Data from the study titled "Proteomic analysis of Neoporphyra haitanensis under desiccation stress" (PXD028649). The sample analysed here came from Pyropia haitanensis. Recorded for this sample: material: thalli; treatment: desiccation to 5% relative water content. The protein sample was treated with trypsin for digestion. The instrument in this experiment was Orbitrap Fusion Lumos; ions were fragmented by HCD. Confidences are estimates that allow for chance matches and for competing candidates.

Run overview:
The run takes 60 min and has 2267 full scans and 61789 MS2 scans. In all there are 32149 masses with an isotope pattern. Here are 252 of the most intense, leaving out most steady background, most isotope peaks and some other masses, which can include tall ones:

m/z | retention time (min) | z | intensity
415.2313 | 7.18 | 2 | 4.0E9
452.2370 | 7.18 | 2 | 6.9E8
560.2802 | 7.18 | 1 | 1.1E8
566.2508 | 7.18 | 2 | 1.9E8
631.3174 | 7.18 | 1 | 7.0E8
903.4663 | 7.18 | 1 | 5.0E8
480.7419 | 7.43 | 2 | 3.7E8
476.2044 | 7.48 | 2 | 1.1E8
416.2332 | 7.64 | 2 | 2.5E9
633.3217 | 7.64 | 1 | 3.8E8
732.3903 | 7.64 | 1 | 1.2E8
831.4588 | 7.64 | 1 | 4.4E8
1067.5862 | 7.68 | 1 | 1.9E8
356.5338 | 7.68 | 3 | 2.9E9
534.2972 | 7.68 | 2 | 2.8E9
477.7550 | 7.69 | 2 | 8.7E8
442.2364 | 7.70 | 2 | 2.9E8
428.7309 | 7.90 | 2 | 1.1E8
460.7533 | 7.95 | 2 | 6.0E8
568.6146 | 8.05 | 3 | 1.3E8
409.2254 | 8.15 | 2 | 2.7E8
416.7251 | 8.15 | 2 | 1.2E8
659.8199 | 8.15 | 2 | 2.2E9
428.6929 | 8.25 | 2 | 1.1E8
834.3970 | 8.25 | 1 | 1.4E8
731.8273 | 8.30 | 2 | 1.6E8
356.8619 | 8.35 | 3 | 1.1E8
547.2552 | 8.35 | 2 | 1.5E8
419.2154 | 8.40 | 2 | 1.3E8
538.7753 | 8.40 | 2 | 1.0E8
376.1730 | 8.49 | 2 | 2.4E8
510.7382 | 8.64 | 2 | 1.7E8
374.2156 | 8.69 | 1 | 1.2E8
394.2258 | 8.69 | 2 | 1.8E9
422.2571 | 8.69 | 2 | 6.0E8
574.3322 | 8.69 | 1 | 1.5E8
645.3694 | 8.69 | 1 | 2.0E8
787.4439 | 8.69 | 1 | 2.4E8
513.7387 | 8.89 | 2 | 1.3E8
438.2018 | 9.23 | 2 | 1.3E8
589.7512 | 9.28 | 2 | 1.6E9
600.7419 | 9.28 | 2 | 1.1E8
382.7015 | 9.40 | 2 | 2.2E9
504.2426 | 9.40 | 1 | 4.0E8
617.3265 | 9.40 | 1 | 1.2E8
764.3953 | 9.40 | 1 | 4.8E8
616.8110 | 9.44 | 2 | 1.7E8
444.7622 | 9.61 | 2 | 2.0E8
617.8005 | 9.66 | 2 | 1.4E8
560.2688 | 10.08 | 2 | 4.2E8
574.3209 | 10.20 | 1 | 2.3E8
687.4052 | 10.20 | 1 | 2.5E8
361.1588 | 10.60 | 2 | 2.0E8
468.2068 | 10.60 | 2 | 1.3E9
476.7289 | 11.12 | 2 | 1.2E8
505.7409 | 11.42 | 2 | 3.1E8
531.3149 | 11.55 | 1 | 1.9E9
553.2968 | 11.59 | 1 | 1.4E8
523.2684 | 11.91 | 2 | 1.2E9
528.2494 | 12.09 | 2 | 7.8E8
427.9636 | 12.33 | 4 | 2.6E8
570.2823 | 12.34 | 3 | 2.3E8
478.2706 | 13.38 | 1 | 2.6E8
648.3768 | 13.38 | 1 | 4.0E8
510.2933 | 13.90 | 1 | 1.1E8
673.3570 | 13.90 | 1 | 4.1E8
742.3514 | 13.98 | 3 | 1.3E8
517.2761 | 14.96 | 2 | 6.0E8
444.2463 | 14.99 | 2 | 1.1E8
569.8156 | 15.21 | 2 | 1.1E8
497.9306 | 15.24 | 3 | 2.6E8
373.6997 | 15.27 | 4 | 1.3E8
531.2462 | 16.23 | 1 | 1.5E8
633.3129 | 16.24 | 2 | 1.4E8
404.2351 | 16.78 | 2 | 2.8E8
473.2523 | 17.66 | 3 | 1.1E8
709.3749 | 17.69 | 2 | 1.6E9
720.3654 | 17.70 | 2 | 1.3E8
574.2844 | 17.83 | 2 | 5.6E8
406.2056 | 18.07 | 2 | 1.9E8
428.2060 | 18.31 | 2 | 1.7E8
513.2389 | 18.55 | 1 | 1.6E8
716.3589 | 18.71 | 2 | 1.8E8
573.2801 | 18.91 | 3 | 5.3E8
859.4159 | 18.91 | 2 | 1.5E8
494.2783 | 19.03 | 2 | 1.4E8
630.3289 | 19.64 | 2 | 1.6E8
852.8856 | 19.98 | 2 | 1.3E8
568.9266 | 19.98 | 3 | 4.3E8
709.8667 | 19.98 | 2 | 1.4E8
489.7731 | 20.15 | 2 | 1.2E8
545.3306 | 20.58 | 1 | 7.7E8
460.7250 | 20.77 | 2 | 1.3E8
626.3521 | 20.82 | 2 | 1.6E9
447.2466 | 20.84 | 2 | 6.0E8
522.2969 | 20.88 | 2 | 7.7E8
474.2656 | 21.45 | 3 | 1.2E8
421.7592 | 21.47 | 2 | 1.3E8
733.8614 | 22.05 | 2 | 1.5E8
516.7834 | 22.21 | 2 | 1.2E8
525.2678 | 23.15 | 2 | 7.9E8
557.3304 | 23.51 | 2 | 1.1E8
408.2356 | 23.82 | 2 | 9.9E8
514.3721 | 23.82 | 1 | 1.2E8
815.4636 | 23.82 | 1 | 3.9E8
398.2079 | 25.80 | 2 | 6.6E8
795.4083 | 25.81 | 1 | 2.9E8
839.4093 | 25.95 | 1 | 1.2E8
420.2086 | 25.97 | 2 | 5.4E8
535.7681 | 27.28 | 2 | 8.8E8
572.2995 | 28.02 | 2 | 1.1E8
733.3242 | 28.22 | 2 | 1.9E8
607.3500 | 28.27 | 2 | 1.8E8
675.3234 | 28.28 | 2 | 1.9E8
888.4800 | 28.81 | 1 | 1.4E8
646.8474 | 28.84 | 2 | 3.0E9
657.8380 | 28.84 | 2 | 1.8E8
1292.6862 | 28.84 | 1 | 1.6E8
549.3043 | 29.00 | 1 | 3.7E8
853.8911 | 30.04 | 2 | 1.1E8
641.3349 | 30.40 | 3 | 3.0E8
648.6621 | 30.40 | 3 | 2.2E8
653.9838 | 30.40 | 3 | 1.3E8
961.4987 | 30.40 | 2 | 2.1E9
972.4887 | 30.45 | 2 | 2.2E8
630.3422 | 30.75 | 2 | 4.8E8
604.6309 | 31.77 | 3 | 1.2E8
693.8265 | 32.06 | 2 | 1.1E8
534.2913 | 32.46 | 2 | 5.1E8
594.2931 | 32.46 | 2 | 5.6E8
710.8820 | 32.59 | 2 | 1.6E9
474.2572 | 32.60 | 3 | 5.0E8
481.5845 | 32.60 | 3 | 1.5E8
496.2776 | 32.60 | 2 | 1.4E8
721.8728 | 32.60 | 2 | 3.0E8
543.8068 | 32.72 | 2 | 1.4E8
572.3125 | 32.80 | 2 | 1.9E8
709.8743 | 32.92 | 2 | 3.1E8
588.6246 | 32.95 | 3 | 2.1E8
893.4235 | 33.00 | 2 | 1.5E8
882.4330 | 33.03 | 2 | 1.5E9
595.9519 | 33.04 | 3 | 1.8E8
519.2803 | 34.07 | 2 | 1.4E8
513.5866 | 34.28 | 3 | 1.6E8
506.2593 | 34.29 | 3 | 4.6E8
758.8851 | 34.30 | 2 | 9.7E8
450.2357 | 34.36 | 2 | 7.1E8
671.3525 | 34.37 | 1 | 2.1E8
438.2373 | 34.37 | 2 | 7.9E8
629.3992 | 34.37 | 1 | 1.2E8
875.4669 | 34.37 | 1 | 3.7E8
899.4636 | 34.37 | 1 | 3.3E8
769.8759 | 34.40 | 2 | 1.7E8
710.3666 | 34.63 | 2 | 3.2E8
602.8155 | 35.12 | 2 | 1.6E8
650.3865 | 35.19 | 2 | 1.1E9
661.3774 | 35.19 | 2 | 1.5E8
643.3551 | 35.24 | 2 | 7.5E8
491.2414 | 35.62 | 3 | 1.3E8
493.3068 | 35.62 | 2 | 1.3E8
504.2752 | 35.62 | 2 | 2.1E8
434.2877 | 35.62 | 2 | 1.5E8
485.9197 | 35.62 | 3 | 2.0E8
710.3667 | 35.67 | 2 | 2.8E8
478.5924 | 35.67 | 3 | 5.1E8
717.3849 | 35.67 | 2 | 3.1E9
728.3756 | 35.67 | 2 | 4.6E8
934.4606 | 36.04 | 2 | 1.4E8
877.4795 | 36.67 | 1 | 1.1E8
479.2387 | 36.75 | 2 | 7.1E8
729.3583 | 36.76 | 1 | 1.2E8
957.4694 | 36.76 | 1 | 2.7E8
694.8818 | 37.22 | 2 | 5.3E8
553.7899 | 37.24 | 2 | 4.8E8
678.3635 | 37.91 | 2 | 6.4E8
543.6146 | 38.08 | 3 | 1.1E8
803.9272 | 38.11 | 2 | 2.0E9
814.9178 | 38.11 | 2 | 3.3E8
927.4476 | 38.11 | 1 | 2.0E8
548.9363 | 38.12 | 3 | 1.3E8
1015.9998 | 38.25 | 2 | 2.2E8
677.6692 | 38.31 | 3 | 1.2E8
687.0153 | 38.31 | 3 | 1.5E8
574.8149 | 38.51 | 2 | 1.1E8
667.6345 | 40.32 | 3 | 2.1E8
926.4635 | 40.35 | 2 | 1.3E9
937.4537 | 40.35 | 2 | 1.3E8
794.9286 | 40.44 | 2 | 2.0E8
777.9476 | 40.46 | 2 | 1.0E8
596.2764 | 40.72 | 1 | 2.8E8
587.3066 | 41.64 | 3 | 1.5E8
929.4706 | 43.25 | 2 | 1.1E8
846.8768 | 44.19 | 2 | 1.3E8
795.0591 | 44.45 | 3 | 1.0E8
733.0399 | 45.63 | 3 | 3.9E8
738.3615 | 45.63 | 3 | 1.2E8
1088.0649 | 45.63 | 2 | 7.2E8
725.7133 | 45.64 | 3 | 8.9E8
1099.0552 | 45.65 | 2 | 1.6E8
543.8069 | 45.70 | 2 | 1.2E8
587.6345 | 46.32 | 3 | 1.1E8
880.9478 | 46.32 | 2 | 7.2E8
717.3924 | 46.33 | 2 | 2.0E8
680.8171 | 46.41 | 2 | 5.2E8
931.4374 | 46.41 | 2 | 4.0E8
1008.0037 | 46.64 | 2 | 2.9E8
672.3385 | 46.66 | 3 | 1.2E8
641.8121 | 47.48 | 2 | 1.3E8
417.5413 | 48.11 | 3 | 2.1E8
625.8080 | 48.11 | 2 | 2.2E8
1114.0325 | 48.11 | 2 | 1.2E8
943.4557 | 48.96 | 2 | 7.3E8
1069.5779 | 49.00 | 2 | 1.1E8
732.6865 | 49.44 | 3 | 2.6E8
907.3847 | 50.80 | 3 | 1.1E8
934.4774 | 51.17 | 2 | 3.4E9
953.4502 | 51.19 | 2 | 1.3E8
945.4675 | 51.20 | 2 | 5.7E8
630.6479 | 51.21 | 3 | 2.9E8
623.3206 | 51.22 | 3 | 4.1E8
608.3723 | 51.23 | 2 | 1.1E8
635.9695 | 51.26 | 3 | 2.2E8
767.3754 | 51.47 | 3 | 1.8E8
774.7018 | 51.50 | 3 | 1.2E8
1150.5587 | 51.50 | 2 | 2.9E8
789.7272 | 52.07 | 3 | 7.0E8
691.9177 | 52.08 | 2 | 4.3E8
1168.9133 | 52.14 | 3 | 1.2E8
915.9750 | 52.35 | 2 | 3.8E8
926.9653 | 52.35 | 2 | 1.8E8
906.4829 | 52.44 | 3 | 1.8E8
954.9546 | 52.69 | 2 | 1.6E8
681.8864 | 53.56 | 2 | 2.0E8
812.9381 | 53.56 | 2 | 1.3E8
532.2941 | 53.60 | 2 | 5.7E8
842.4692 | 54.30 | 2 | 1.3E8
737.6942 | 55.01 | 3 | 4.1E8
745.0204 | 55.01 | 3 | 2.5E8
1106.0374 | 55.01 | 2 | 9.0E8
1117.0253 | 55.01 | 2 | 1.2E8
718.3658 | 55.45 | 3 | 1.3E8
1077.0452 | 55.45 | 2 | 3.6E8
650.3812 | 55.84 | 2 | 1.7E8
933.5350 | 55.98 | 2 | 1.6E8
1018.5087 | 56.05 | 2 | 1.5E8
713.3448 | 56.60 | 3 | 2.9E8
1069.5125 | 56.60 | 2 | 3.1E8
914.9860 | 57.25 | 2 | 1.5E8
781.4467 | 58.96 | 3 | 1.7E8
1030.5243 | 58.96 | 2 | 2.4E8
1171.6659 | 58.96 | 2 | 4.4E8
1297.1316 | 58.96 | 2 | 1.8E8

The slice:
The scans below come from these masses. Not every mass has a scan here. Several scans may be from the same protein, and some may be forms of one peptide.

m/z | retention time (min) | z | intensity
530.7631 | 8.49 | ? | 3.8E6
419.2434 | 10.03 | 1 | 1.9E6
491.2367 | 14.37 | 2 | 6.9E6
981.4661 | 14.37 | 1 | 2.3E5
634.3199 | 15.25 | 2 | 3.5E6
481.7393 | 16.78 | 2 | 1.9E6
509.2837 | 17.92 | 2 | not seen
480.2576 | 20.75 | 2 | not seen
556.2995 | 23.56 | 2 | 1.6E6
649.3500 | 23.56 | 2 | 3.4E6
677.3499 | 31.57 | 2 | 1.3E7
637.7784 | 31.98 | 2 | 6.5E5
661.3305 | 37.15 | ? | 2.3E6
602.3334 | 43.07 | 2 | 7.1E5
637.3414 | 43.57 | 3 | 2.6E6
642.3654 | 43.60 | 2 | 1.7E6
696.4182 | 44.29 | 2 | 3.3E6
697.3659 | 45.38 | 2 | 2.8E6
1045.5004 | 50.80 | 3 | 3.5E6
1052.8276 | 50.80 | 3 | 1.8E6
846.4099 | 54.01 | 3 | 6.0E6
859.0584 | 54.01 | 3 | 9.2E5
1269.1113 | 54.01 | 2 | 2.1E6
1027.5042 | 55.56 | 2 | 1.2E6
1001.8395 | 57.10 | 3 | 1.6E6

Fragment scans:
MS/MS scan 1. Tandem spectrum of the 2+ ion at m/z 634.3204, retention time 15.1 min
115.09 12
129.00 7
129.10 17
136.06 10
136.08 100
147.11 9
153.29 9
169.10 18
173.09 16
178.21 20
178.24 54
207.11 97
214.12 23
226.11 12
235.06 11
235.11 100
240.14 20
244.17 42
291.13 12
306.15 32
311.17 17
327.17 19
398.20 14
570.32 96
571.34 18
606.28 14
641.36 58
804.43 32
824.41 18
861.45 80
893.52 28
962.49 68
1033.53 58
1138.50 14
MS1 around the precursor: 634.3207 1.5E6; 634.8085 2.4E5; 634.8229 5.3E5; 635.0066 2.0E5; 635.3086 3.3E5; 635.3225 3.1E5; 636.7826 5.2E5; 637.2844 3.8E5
Ions assigned:
  129.10 y1-H2O
  136.08 imm(Y)
  147.11 y1
  169.10 internal AP
  173.09 internal AT
  207.11 a2
  235.11 b2
  244.17 y2
  306.15 b3
  327.17 internal APTG
  570.32 y6
  641.36 y7
  804.43 y8
  861.45 y9
  962.49 y10
  1033.53 y11
Candidate: YAATGYAPTGAPK
Probability: 99%

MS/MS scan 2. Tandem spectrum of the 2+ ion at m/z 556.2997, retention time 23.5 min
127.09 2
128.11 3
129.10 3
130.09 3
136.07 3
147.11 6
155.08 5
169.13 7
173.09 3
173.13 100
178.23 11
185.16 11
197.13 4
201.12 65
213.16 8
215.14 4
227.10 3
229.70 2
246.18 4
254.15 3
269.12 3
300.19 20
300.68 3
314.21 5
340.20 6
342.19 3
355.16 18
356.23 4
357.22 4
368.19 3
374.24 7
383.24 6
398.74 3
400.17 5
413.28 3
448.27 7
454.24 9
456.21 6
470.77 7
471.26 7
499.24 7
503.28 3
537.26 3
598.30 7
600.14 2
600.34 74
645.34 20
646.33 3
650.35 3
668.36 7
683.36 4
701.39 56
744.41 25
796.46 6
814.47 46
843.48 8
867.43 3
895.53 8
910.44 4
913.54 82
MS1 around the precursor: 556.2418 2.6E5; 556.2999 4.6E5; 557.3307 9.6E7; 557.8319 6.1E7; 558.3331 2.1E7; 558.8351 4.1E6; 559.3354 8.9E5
Ions assigned:
  129.10 y1-H2O
  130.09 y1-NH3
  147.11 y1
  246.18 y2
  269.12 b4
  340.20 a5
  368.19 b5
  383.24 y3
  470.77 y8^2+
  645.34 y5
  744.41 y6
  843.48 y7
Candidate: GGGPVVFDHVK
Probability: 90%

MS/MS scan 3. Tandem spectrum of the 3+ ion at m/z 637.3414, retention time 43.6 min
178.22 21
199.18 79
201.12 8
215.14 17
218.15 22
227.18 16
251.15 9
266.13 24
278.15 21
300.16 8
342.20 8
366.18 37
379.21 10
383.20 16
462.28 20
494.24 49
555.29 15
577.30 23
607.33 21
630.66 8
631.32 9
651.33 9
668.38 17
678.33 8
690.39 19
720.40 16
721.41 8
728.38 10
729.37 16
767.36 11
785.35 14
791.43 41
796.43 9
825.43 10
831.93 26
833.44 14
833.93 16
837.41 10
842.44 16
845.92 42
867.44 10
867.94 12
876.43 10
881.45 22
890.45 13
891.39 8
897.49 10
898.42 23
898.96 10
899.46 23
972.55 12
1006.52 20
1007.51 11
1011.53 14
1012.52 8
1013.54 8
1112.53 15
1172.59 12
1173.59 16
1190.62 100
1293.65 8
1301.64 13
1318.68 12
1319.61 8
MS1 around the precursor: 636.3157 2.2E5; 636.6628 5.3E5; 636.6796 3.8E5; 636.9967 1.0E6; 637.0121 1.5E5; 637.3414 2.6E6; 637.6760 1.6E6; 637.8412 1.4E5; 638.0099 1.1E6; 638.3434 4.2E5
Ions assigned:
  199.18 a2
  215.14 internal TI
  227.18 b2
  251.15 internal IH
  266.13 internal HQ
  278.15 y2
  300.16 internal IDA
  342.20 b3
  366.18 internal DIH
  379.21 internal IHQ
  462.28 y4
  494.24 internal DIHQ
  577.30 y5
  651.33 y12-NH3^2+
  690.39 y6
  720.40 b6
  728.38 y13^2+
  791.43 y7
  842.44 y15^2+
  890.45 y16-NH3^2+
  898.96 y16^2+
  1006.52 y9
  1172.59 y11-H2O
  1173.59 y11-NH3
  1190.62 y11
  1301.64 y12-NH3
  1318.68 y12
Candidate: IIDIHQPSSQTIDALMK
Probability: 99%

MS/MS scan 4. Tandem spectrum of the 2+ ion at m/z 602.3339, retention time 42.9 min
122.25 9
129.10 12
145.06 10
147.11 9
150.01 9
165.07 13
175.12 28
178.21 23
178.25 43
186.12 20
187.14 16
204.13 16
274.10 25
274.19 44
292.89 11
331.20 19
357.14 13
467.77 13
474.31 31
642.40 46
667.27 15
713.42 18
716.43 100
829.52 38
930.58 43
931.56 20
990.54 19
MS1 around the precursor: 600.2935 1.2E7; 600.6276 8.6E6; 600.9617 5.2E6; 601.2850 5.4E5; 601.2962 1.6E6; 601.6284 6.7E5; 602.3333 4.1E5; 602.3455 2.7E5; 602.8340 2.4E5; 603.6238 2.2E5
Ions assigned:
  145.06 b2
  175.12 y1
  274.10 b3
  274.19 y2
  357.14 b4-H2O
  474.31 y4
  716.43 y6
  829.52 y7
Candidate: SGETLLELSVR
Probability: 99%

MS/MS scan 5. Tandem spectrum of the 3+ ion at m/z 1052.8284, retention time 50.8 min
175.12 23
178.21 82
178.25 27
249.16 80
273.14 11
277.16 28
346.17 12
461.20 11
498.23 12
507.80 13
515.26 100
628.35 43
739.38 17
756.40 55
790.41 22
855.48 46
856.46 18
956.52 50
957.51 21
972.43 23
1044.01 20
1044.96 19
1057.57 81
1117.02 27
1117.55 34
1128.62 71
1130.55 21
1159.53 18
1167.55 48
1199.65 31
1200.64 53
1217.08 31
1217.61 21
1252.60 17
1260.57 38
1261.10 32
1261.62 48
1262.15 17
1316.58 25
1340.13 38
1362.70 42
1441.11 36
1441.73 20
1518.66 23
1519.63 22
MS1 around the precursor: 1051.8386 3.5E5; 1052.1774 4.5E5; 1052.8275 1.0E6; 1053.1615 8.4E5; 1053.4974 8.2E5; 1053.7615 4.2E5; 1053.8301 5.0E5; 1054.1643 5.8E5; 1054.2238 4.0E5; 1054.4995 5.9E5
Ions assigned:
  175.12 y1
  249.16 a2
  277.16 b2
  461.20 b4-H2O
  498.23 y5-NH3
  515.26 y5
  628.35 y6
  739.38 y14^2+
  756.40 y7
  855.48 y8
  956.52 y9
  1057.57 y10
  1117.02 y21^2+
  1128.62 y11
  1167.55 y22^2+
  1199.65 y12
  1217.08 y23^2+
  1362.70 y13
Candidate: LYSDGTSVTFEETGGIDYAATTVQLPGGER plus a sodium ion in place of a proton (+21.982 Da), site not determined
Probability: 90%

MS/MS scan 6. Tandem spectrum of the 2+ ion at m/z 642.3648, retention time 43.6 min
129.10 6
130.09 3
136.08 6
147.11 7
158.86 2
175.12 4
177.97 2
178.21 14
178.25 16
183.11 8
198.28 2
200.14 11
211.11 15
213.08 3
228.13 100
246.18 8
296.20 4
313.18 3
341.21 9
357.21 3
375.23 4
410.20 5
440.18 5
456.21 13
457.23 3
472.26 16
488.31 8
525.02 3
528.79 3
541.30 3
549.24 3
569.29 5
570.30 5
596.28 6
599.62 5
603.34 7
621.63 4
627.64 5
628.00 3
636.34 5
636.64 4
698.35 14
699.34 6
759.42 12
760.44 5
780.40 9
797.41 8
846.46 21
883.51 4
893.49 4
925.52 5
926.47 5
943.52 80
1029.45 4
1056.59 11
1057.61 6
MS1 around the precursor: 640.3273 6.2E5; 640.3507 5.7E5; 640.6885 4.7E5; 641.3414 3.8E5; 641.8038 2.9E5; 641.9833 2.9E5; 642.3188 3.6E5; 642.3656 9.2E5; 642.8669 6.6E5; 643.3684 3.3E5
Ions assigned:
  129.10 y1-H2O
  130.09 y1-NH3
  147.11 y1
  200.14 a2
  211.11 b2-NH3
  228.13 b2
  246.18 y2
  357.21 y3-H2O
  375.23 y3
  472.26 y9^2+
  488.31 y4
  528.79 y10^2+
  603.34 y5
  759.42 y7
  846.46 y8
  926.47 y9-NH3
  943.52 y9
  1056.59 y10
Candidate: LNLPSGVDIEVK
Probability: 99%

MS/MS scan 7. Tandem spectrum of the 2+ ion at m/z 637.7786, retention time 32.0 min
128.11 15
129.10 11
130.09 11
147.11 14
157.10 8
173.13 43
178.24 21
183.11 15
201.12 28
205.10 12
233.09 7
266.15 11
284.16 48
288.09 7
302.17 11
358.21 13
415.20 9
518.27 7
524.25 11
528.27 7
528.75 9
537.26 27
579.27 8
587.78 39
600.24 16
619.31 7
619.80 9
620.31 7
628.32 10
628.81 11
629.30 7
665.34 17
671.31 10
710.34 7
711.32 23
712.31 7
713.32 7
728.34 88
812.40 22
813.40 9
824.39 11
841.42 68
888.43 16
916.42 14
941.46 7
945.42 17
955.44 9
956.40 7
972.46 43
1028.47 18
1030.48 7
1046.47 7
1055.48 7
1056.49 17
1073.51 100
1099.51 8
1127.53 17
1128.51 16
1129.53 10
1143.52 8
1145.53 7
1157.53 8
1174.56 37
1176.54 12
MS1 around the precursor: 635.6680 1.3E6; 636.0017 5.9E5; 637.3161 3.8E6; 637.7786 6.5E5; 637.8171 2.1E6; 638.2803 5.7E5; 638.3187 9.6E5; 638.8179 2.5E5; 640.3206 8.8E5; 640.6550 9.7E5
Ions assigned:
  518.27 y5
  665.34 y6
  812.40 y7
  941.46 y8
  1028.47 y9
  1143.52 y10
Candidate: MDSEFFNTAGR
Probability: 90%

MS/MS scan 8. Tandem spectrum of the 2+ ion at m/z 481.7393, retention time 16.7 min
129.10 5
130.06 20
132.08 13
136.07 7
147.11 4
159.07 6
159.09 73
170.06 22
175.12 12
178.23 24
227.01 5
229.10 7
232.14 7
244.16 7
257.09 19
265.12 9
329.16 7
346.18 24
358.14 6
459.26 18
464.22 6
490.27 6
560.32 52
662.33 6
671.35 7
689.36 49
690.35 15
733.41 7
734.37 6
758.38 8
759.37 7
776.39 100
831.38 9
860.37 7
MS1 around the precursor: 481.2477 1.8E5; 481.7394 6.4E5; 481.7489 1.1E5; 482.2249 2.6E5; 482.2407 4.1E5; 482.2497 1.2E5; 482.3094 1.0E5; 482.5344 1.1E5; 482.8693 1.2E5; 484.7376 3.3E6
Ions assigned:
  159.09 imm(W)
  175.12 y1
  232.14 y2
  329.16 y3-NH3
  346.18 y3
  459.26 y4
  560.32 y5
  671.35 y6-H2O
  689.36 y6
  758.38 y7-H2O
  759.37 y7-NH3
  776.39 y7
Candidate: WSETLNGR
Probability: 99%

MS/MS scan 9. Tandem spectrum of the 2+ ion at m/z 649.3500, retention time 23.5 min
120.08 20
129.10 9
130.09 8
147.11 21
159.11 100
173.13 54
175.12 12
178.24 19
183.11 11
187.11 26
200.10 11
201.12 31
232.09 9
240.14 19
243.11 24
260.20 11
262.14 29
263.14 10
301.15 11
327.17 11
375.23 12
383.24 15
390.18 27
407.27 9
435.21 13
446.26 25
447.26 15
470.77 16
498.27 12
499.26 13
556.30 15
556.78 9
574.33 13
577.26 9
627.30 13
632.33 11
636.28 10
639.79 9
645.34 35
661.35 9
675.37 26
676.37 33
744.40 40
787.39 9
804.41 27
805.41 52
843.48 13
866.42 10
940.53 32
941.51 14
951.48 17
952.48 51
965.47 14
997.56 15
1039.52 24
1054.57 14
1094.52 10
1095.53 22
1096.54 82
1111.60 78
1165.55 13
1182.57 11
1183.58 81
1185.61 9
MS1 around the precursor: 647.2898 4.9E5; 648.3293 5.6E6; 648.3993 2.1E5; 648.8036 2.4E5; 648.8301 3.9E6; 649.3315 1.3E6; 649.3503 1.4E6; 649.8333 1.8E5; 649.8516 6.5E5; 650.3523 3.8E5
Compared with scan 2, the neutral mass is about 186.10 Da heavier. The two peak together, so the shorter may have broken off the longer in the ion source. Recurring here: scan 2's y1, y3, y5, y6, y7 and y8^2+.
Ions assigned:
  120.08 imm(F)
  130.09 y1-NH3
  147.11 y1
  159.11 a2
  187.11 b2
  301.15 b4
  383.24 y3
  470.77 y8^2+
  498.27 y4
  556.30 y11^2+
  645.34 y5
  744.40 y6
  843.48 y7
  940.53 y8
  997.56 y9
  1054.57 y10
  1111.60 y11
Candidate: SVGGGPVVFDHVK
Probability: 99%

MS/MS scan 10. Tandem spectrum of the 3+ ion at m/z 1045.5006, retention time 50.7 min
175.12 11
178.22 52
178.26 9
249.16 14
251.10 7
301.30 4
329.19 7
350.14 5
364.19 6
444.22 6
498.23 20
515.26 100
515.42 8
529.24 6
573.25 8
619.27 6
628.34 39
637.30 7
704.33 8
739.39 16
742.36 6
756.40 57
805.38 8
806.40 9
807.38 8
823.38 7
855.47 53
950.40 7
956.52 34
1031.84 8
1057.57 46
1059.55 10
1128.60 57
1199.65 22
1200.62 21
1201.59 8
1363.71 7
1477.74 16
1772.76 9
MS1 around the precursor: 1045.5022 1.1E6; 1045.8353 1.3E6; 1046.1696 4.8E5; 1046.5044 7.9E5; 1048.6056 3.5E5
Against scan 5, this peptide measures about 21.98 Da lighter. Recurring here: scan 5's y5, y6, y7, y8, y9, y10, y11 and y12.
Ions assigned:
  175.12 y1
  249.16 a2
  251.10 internal YS
  364.19 b3
  498.23 y5-NH3
  515.26 y5
  619.27 b6-H2O
  628.34 y6
  739.39 y7-NH3
  756.40 y7
  805.38 b8-H2O
  823.38 b8
  855.47 y8
  956.52 y9
  1057.57 y10
  1128.60 y11
  1199.65 y12
  1477.74 y14
  1772.76 b17
Candidate: LYSDGTSVTFEETGGIDYAATTVQLPGGER
Probability: 90%

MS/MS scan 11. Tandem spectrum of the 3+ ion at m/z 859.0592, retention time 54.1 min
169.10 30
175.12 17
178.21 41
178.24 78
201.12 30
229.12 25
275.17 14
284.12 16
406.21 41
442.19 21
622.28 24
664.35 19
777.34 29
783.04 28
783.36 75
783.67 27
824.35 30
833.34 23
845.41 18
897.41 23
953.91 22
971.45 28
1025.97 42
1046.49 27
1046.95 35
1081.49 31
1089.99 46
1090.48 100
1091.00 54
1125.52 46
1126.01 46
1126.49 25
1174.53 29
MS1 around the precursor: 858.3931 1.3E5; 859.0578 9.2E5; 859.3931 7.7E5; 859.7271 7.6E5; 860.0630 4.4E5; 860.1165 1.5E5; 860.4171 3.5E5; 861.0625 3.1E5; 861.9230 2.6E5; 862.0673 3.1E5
Ions assigned:
  201.12 a2
  229.12 b2
  275.17 y3
  406.21 y4
  622.28 y6
  824.35 y8
  1046.49 y20^2+
  1089.99 y21^2+
  1090.48 y21^2+ isotope
  1125.52 y22^2+
Candidate: IDPASGEIAGVFVSEQLSDTDMGAK with a potassium ion in place of a proton (+37.956 Da); the site is not settled
Probability: 40%

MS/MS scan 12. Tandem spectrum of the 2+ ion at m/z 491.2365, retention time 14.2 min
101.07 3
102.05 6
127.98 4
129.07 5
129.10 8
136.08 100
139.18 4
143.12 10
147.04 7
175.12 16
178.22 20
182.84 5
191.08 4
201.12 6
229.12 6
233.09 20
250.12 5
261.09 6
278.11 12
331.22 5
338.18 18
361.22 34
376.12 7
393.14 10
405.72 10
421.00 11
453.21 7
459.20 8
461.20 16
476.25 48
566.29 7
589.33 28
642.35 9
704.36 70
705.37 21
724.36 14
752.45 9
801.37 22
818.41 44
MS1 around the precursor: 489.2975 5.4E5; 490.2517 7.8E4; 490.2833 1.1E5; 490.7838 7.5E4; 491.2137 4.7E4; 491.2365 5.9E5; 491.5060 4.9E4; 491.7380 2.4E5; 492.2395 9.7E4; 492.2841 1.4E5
Ions assigned:
  136.08 imm(Y)
  175.12 y1
  201.12 internal DL-CO
  229.12 internal DL
  250.12 a2
  261.09 b2-NH3
  278.11 b2
  361.22 y3
  376.12 b3-NH3
  393.14 b3
  476.25 y4
  589.33 y5
  704.36 y6
  801.37 y7-NH3
  818.41 y7
Candidate: YNDLDSVR
Probability: 99%

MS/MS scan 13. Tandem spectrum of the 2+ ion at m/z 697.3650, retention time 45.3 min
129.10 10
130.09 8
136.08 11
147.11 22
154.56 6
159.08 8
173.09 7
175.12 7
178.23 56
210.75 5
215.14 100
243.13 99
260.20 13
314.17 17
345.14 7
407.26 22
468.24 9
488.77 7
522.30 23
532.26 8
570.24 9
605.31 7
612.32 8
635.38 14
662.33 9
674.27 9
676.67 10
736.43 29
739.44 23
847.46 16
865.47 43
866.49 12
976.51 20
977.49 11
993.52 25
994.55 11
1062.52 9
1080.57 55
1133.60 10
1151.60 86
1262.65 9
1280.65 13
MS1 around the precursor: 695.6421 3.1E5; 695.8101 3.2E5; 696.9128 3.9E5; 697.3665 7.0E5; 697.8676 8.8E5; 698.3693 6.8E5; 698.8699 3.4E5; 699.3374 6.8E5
Ions assigned:
  129.10 y1-H2O
  130.09 y1-NH3
  147.11 y1
  159.08 internal AS
  215.14 a2
  243.13 b2
  260.20 y2
  314.17 b3
  345.14 internal SQE
  407.26 y3
  522.30 y4
  635.38 y5
  736.43 y6
  847.46 y7-H2O
  865.47 y7
  976.51 y8-NH3
  993.52 y8
  1080.57 y9
  1133.60 y10-H2O
  1151.60 y10
  1262.65 y11-H2O
  1280.65 y11
Candidate: LEASQETLDFLK
Probability: 99%

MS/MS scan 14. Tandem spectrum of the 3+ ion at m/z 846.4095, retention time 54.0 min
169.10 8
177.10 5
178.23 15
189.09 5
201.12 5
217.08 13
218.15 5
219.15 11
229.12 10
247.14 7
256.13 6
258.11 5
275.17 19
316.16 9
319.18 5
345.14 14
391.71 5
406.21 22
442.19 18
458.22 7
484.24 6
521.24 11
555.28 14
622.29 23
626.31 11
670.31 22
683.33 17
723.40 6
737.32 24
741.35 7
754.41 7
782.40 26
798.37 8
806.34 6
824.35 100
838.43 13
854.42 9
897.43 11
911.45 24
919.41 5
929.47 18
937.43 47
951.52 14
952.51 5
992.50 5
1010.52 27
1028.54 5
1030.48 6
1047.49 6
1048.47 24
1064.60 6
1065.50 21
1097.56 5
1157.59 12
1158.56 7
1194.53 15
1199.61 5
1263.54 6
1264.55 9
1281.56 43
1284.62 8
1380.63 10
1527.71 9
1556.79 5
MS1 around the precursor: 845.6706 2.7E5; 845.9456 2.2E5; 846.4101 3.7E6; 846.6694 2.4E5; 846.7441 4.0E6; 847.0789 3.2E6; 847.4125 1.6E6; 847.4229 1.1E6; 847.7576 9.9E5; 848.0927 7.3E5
Ions assigned:
  169.10 internal PA
  189.09 internal SE-CO
  201.12 a2
  217.08 internal SE
  218.15 y2
  219.15 internal VF-CO
  229.12 b2
  247.14 internal VF
  256.13 internal PAS
  258.11 internal EQ
  275.17 y3
  345.14 internal SEQ
  406.21 y4
  442.19 internal PASGE
  484.24 b5
  521.24 y5
  555.28 internal PASGEI
  622.29 y6
  670.31 b7
  737.32 y7
  806.34 y8-H2O
  824.35 y8
  854.42 b9
  911.45 b10
  919.41 y9-H2O
  937.43 y9
  992.50 b11-H2O
  1010.52 b11
  1047.49 y10-H2O
  1048.47 y10-NH3
  1065.50 y10
  1157.59 b12
  1194.53 y11
  1263.54 y12-H2O
  1264.55 y12-NH3
  1281.56 y12
  1380.63 y13
  1527.71 y14
Candidate: IDPASGEIAGVFVSEQLSDTDMGAK
Probability: 99%

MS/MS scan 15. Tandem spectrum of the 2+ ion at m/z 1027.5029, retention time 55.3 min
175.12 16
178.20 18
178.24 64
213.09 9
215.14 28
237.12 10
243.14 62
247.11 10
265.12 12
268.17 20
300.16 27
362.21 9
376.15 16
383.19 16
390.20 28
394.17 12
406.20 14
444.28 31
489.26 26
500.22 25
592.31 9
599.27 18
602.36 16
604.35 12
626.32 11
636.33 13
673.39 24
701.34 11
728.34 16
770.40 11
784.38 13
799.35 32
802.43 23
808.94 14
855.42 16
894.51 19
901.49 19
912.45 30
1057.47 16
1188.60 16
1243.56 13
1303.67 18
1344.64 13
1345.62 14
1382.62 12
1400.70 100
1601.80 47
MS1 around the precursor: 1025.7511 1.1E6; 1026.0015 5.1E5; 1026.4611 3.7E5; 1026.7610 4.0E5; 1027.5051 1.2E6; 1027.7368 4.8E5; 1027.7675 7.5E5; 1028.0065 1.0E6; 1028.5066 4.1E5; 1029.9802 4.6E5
Ions assigned:
  215.14 a2
  243.14 b2
  300.16 internal AEV
  390.20 y3
  406.20 b3
  599.27 internal PDSAEV
  673.39 y6
  802.43 y7
  901.49 y8
  1188.60 y11
  1400.70 y13
Candidate: IEYTFPDSAEVEALVNEK
Probability: 99%

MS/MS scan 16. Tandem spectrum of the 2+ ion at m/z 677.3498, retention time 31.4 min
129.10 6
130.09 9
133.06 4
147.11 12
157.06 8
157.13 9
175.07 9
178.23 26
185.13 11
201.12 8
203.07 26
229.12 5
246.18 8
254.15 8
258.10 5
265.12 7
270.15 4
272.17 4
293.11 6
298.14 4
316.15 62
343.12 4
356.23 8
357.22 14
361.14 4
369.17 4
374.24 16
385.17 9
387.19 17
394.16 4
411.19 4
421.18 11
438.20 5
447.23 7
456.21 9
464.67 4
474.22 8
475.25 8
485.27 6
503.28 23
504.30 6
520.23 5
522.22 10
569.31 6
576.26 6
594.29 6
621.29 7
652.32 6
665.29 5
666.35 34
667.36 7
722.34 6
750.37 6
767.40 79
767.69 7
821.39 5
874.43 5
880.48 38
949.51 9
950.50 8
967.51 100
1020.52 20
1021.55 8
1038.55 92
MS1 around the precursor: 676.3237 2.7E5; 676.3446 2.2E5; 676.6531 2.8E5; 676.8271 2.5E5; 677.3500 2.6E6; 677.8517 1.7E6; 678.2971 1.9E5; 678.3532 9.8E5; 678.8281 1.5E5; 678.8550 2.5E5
Ions assigned:
  129.10 y1-H2O
  130.09 y1-NH3
  147.11 y1
  157.13 internal IA-CO
  175.07 a2
  185.13 internal IA
  201.12 internal SL
  203.07 b2
  229.12 internal DI
  246.18 y2
  265.12 internal TY
  293.11 internal YE
  298.14 b3-H2O
  316.15 b3
  357.22 y3-NH3
  369.17 b4-H2O
  374.24 y3
  387.19 b4
  394.16 internal TYE
  421.18 internal YEQ
  456.21 b5-H2O
  474.22 b5
  475.25 y8-H2O^2+
  485.27 y4-H2O
  503.28 y4
  522.22 internal TYEQ
  666.35 y5
  750.37 y6-NH3
  767.40 y6
  880.48 y7
  949.51 y8-H2O
  967.51 y8
  1038.55 y9
Candidate: SDIASLTYEQVK
Probability: 99%

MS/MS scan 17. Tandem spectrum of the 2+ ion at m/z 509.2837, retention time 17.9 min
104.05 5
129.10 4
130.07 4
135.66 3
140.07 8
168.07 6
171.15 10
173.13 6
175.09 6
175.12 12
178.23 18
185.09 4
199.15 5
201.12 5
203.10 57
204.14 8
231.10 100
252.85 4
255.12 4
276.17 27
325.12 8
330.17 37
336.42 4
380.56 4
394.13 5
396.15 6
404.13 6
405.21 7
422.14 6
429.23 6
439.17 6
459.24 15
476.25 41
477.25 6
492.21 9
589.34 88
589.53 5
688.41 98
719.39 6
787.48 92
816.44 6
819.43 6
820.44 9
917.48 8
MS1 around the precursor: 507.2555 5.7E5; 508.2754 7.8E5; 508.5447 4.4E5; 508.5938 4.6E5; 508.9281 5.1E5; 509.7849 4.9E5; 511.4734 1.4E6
Ions assigned:
  171.15 internal VV-CO
  175.12 y1
  199.15 internal VV
  203.10 a2
  231.10 b2
  276.17 y2
  330.17 b3
  476.25 y4
  589.34 y5
  688.41 y6
  787.48 y7
Candidate: TEVVLAETR
Probability: 99%

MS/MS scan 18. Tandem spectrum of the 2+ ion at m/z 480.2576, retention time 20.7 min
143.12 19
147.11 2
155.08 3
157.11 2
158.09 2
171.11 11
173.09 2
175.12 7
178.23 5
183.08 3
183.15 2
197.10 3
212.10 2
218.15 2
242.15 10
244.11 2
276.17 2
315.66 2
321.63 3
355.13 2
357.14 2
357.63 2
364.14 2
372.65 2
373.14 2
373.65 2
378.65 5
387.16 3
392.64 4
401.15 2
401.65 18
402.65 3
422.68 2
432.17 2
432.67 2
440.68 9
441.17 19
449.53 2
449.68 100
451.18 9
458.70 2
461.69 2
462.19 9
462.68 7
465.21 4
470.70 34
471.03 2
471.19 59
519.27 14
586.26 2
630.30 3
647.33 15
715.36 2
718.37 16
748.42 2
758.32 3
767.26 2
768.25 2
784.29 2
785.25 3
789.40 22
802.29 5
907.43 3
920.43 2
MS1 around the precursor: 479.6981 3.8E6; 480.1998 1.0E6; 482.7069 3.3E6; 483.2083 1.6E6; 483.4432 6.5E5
Ions assigned:
  143.12 a2
  157.11 y1-H2O
  158.09 y1-NH3
  171.11 b2
  175.12 y1
  242.15 b3
  276.17 y2
  519.27 y4
  630.30 y5-NH3
  647.33 y5
  718.37 y6
  789.40 y7
Candidate: GLAAQGWTR
Probability: 99%

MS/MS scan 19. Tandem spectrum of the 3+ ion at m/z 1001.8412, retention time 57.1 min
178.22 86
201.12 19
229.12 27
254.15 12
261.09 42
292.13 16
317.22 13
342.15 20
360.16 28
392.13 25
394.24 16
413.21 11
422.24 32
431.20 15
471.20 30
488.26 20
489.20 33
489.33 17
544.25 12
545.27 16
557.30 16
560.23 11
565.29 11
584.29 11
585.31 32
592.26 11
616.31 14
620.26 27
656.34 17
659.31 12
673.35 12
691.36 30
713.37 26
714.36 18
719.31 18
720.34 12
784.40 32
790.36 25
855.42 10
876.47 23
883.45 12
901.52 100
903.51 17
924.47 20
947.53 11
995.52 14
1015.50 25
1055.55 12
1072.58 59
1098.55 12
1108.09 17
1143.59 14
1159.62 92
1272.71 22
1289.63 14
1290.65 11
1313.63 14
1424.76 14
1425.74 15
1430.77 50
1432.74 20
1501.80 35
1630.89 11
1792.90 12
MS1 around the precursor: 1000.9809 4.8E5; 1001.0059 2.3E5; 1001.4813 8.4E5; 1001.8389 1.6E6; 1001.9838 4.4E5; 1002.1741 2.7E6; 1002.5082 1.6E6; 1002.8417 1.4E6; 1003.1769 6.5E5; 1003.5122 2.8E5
Ions assigned: none made
Candidate: not identified

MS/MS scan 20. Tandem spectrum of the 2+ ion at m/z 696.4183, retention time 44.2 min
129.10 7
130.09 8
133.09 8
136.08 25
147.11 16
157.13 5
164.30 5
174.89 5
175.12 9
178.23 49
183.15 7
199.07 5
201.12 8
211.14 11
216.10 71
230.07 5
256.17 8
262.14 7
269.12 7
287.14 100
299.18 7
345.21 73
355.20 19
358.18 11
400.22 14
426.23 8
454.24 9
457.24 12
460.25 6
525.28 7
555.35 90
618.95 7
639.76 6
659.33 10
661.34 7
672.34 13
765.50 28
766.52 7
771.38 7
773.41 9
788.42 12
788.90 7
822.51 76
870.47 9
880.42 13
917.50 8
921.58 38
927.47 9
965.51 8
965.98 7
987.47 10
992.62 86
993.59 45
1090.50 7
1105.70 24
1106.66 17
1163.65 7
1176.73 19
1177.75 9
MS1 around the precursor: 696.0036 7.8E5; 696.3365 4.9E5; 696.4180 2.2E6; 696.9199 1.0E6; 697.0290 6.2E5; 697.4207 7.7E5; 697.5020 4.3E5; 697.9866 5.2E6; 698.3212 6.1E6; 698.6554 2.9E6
Ions assigned:
  129.10 y1-H2O
  130.09 y1-NH3
  147.11 y1
  199.07 b2-NH3
  211.14 internal PI
  216.10 b2
  256.17 internal AIA
  269.12 b3-H2O
  287.14 b3
  345.21 y3
  400.22 b4
  454.24 b5-NH3
  555.35 y5
  765.50 y7
  822.51 y8
  917.50 b10-NH3
  921.58 y9
  992.62 y10
  1105.70 y11
  1176.73 y12
Candidate: TNAIAVGPIPLPTK
Probability: 99%

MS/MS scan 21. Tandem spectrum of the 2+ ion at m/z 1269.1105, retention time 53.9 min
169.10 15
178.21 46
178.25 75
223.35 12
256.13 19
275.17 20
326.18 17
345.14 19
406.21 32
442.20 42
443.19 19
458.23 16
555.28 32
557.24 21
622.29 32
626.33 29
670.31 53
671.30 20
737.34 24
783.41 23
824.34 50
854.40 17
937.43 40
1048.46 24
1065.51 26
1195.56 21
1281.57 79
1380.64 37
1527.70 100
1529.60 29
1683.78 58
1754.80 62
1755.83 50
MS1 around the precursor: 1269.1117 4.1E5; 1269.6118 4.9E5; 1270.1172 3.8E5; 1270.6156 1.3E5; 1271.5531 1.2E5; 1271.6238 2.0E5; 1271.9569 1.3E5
The same neutral mass as scan 14, in a different charge state and at about the same time. Recurring here: that scan's y3, y4, y6, y8, y9, y12, y13 and y14.
Ions assigned:
  169.10 internal PA
  256.13 internal PAS
  275.17 y3
  345.14 internal SEQ
  406.21 y4
  442.20 internal PASGE
  555.28 internal PASGEI
  622.29 y6
  670.31 b7
  824.34 y8
  937.43 y9
  1048.46 y10-NH3
  1281.57 y12
  1380.64 y13
  1527.70 y14
  1683.78 y16
  1754.80 y17
Candidate: IDPASGEIAGVFVSEQLSDTDMGAK
Probability: 90%

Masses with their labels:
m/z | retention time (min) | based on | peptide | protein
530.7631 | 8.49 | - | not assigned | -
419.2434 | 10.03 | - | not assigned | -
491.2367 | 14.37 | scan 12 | YNDLDSVR | Uncharacterized protein (A0ACC3BWI9)
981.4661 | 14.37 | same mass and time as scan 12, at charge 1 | YNDLDSVR | Uncharacterized protein (A0ACC3BWI9)
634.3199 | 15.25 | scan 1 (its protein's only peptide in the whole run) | YAATGYAPTGAPK | Uncharacterized protein (A0ACC3C7K2) (rests on one peptide)
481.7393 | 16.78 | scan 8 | WSETLNGR | Uncharacterized protein (A0ACC3CIL1)
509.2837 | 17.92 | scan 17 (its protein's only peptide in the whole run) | TEVVLAETR | Uncharacterized protein (A0ACC3CE46) (rests on one peptide)
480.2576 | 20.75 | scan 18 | GLAAQGWTR | Uncharacterized protein (A0ACC3CIL1)
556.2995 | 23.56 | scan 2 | GGGPVVFDHVK | Uncharacterized protein (A0ACC3BWI9)
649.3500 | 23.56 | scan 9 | SVGGGPVVFDHVK | Uncharacterized protein (A0ACC3BWI9)
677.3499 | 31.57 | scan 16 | SDIASLTYEQVK | Uncharacterized protein (A0ACC3C4B0)
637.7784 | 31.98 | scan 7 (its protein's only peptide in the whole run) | MDSEFFNTAGR | Uncharacterized protein (A0ACC3C2X8) (rests on one peptide)
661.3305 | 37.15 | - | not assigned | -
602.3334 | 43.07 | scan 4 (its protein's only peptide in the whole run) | SGETLLELSVR | Uncharacterized protein (A0ACC3BYL6) (rests on one peptide)
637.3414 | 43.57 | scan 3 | IIDIHQPSSQTIDALMK | rps10
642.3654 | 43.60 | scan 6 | LNLPSGVDIEVK | rps10
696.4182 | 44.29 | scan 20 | TNAIAVGPIPLPTK | rps10
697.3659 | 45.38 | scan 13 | LEASQETLDFLK | Uncharacterized protein (A0ACC3C8C5)
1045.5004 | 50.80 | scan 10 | LYSDGTSVTFEETGGIDYAATTVQLPGGER | Uncharacterized protein (A0ACC3C4B0)
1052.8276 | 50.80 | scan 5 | LYSDGTSVTFEETGGIDYAATTVQLPGGER with a sodium ion in place of a proton (+21.982 Da); the site is not settled | Uncharacterized protein (A0ACC3C4B0)
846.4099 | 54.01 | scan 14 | IDPASGEIAGVFVSEQLSDTDMGAK | Uncharacterized protein (A0ACC3C4B0)
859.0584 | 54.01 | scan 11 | IDPASGEIAGVFVSEQLSDTDMGAK and a potassium ion in place of a proton (+37.956 Da), position not fixed by the fragments (only a guess) | Uncharacterized protein (A0ACC3C4B0), if the peptide is right
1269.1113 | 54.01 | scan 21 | IDPASGEIAGVFVSEQLSDTDMGAK | Uncharacterized protein (A0ACC3C4B0)
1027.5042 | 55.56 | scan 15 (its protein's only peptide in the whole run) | IEYTFPDSAEVEALVNEK | Uncharacterized protein (A0ACC3CB16) (rests on one peptide)
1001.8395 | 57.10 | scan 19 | not assigned | -

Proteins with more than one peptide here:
- Scans 2, 9 and 12: 3 peptides of Uncharacterized protein (I4F81_004826, A0ACC3BWI9, Pyropia yezoensis). These scans cover residues 38-50 and 191-198 of its 441 residues.
- Scans 3, 6 and 20: 3 peptides of Small ribosomal subunit protein uS10c (rps10, M9PR69, Pyropia haitanensis). These scans cover residues 35-48 and 76-104 of its 105 residues.
- Scans 5, 10, 14, 16 and 21: 3 peptides of Uncharacterized protein (I4F81_007518, A0ACC3C4B0, Pyropia yezoensis). These scans cover residues 323-334, 410-439 and 532-556 of its 574 residues. Scan 11 may belong here too.
- Scans 8 and 18: 2 peptides of Uncharacterized protein (I4F81_012181, A0ACC3CIL1, Pyropia yezoensis). These scans cover residues 140-156 of its 199 residues.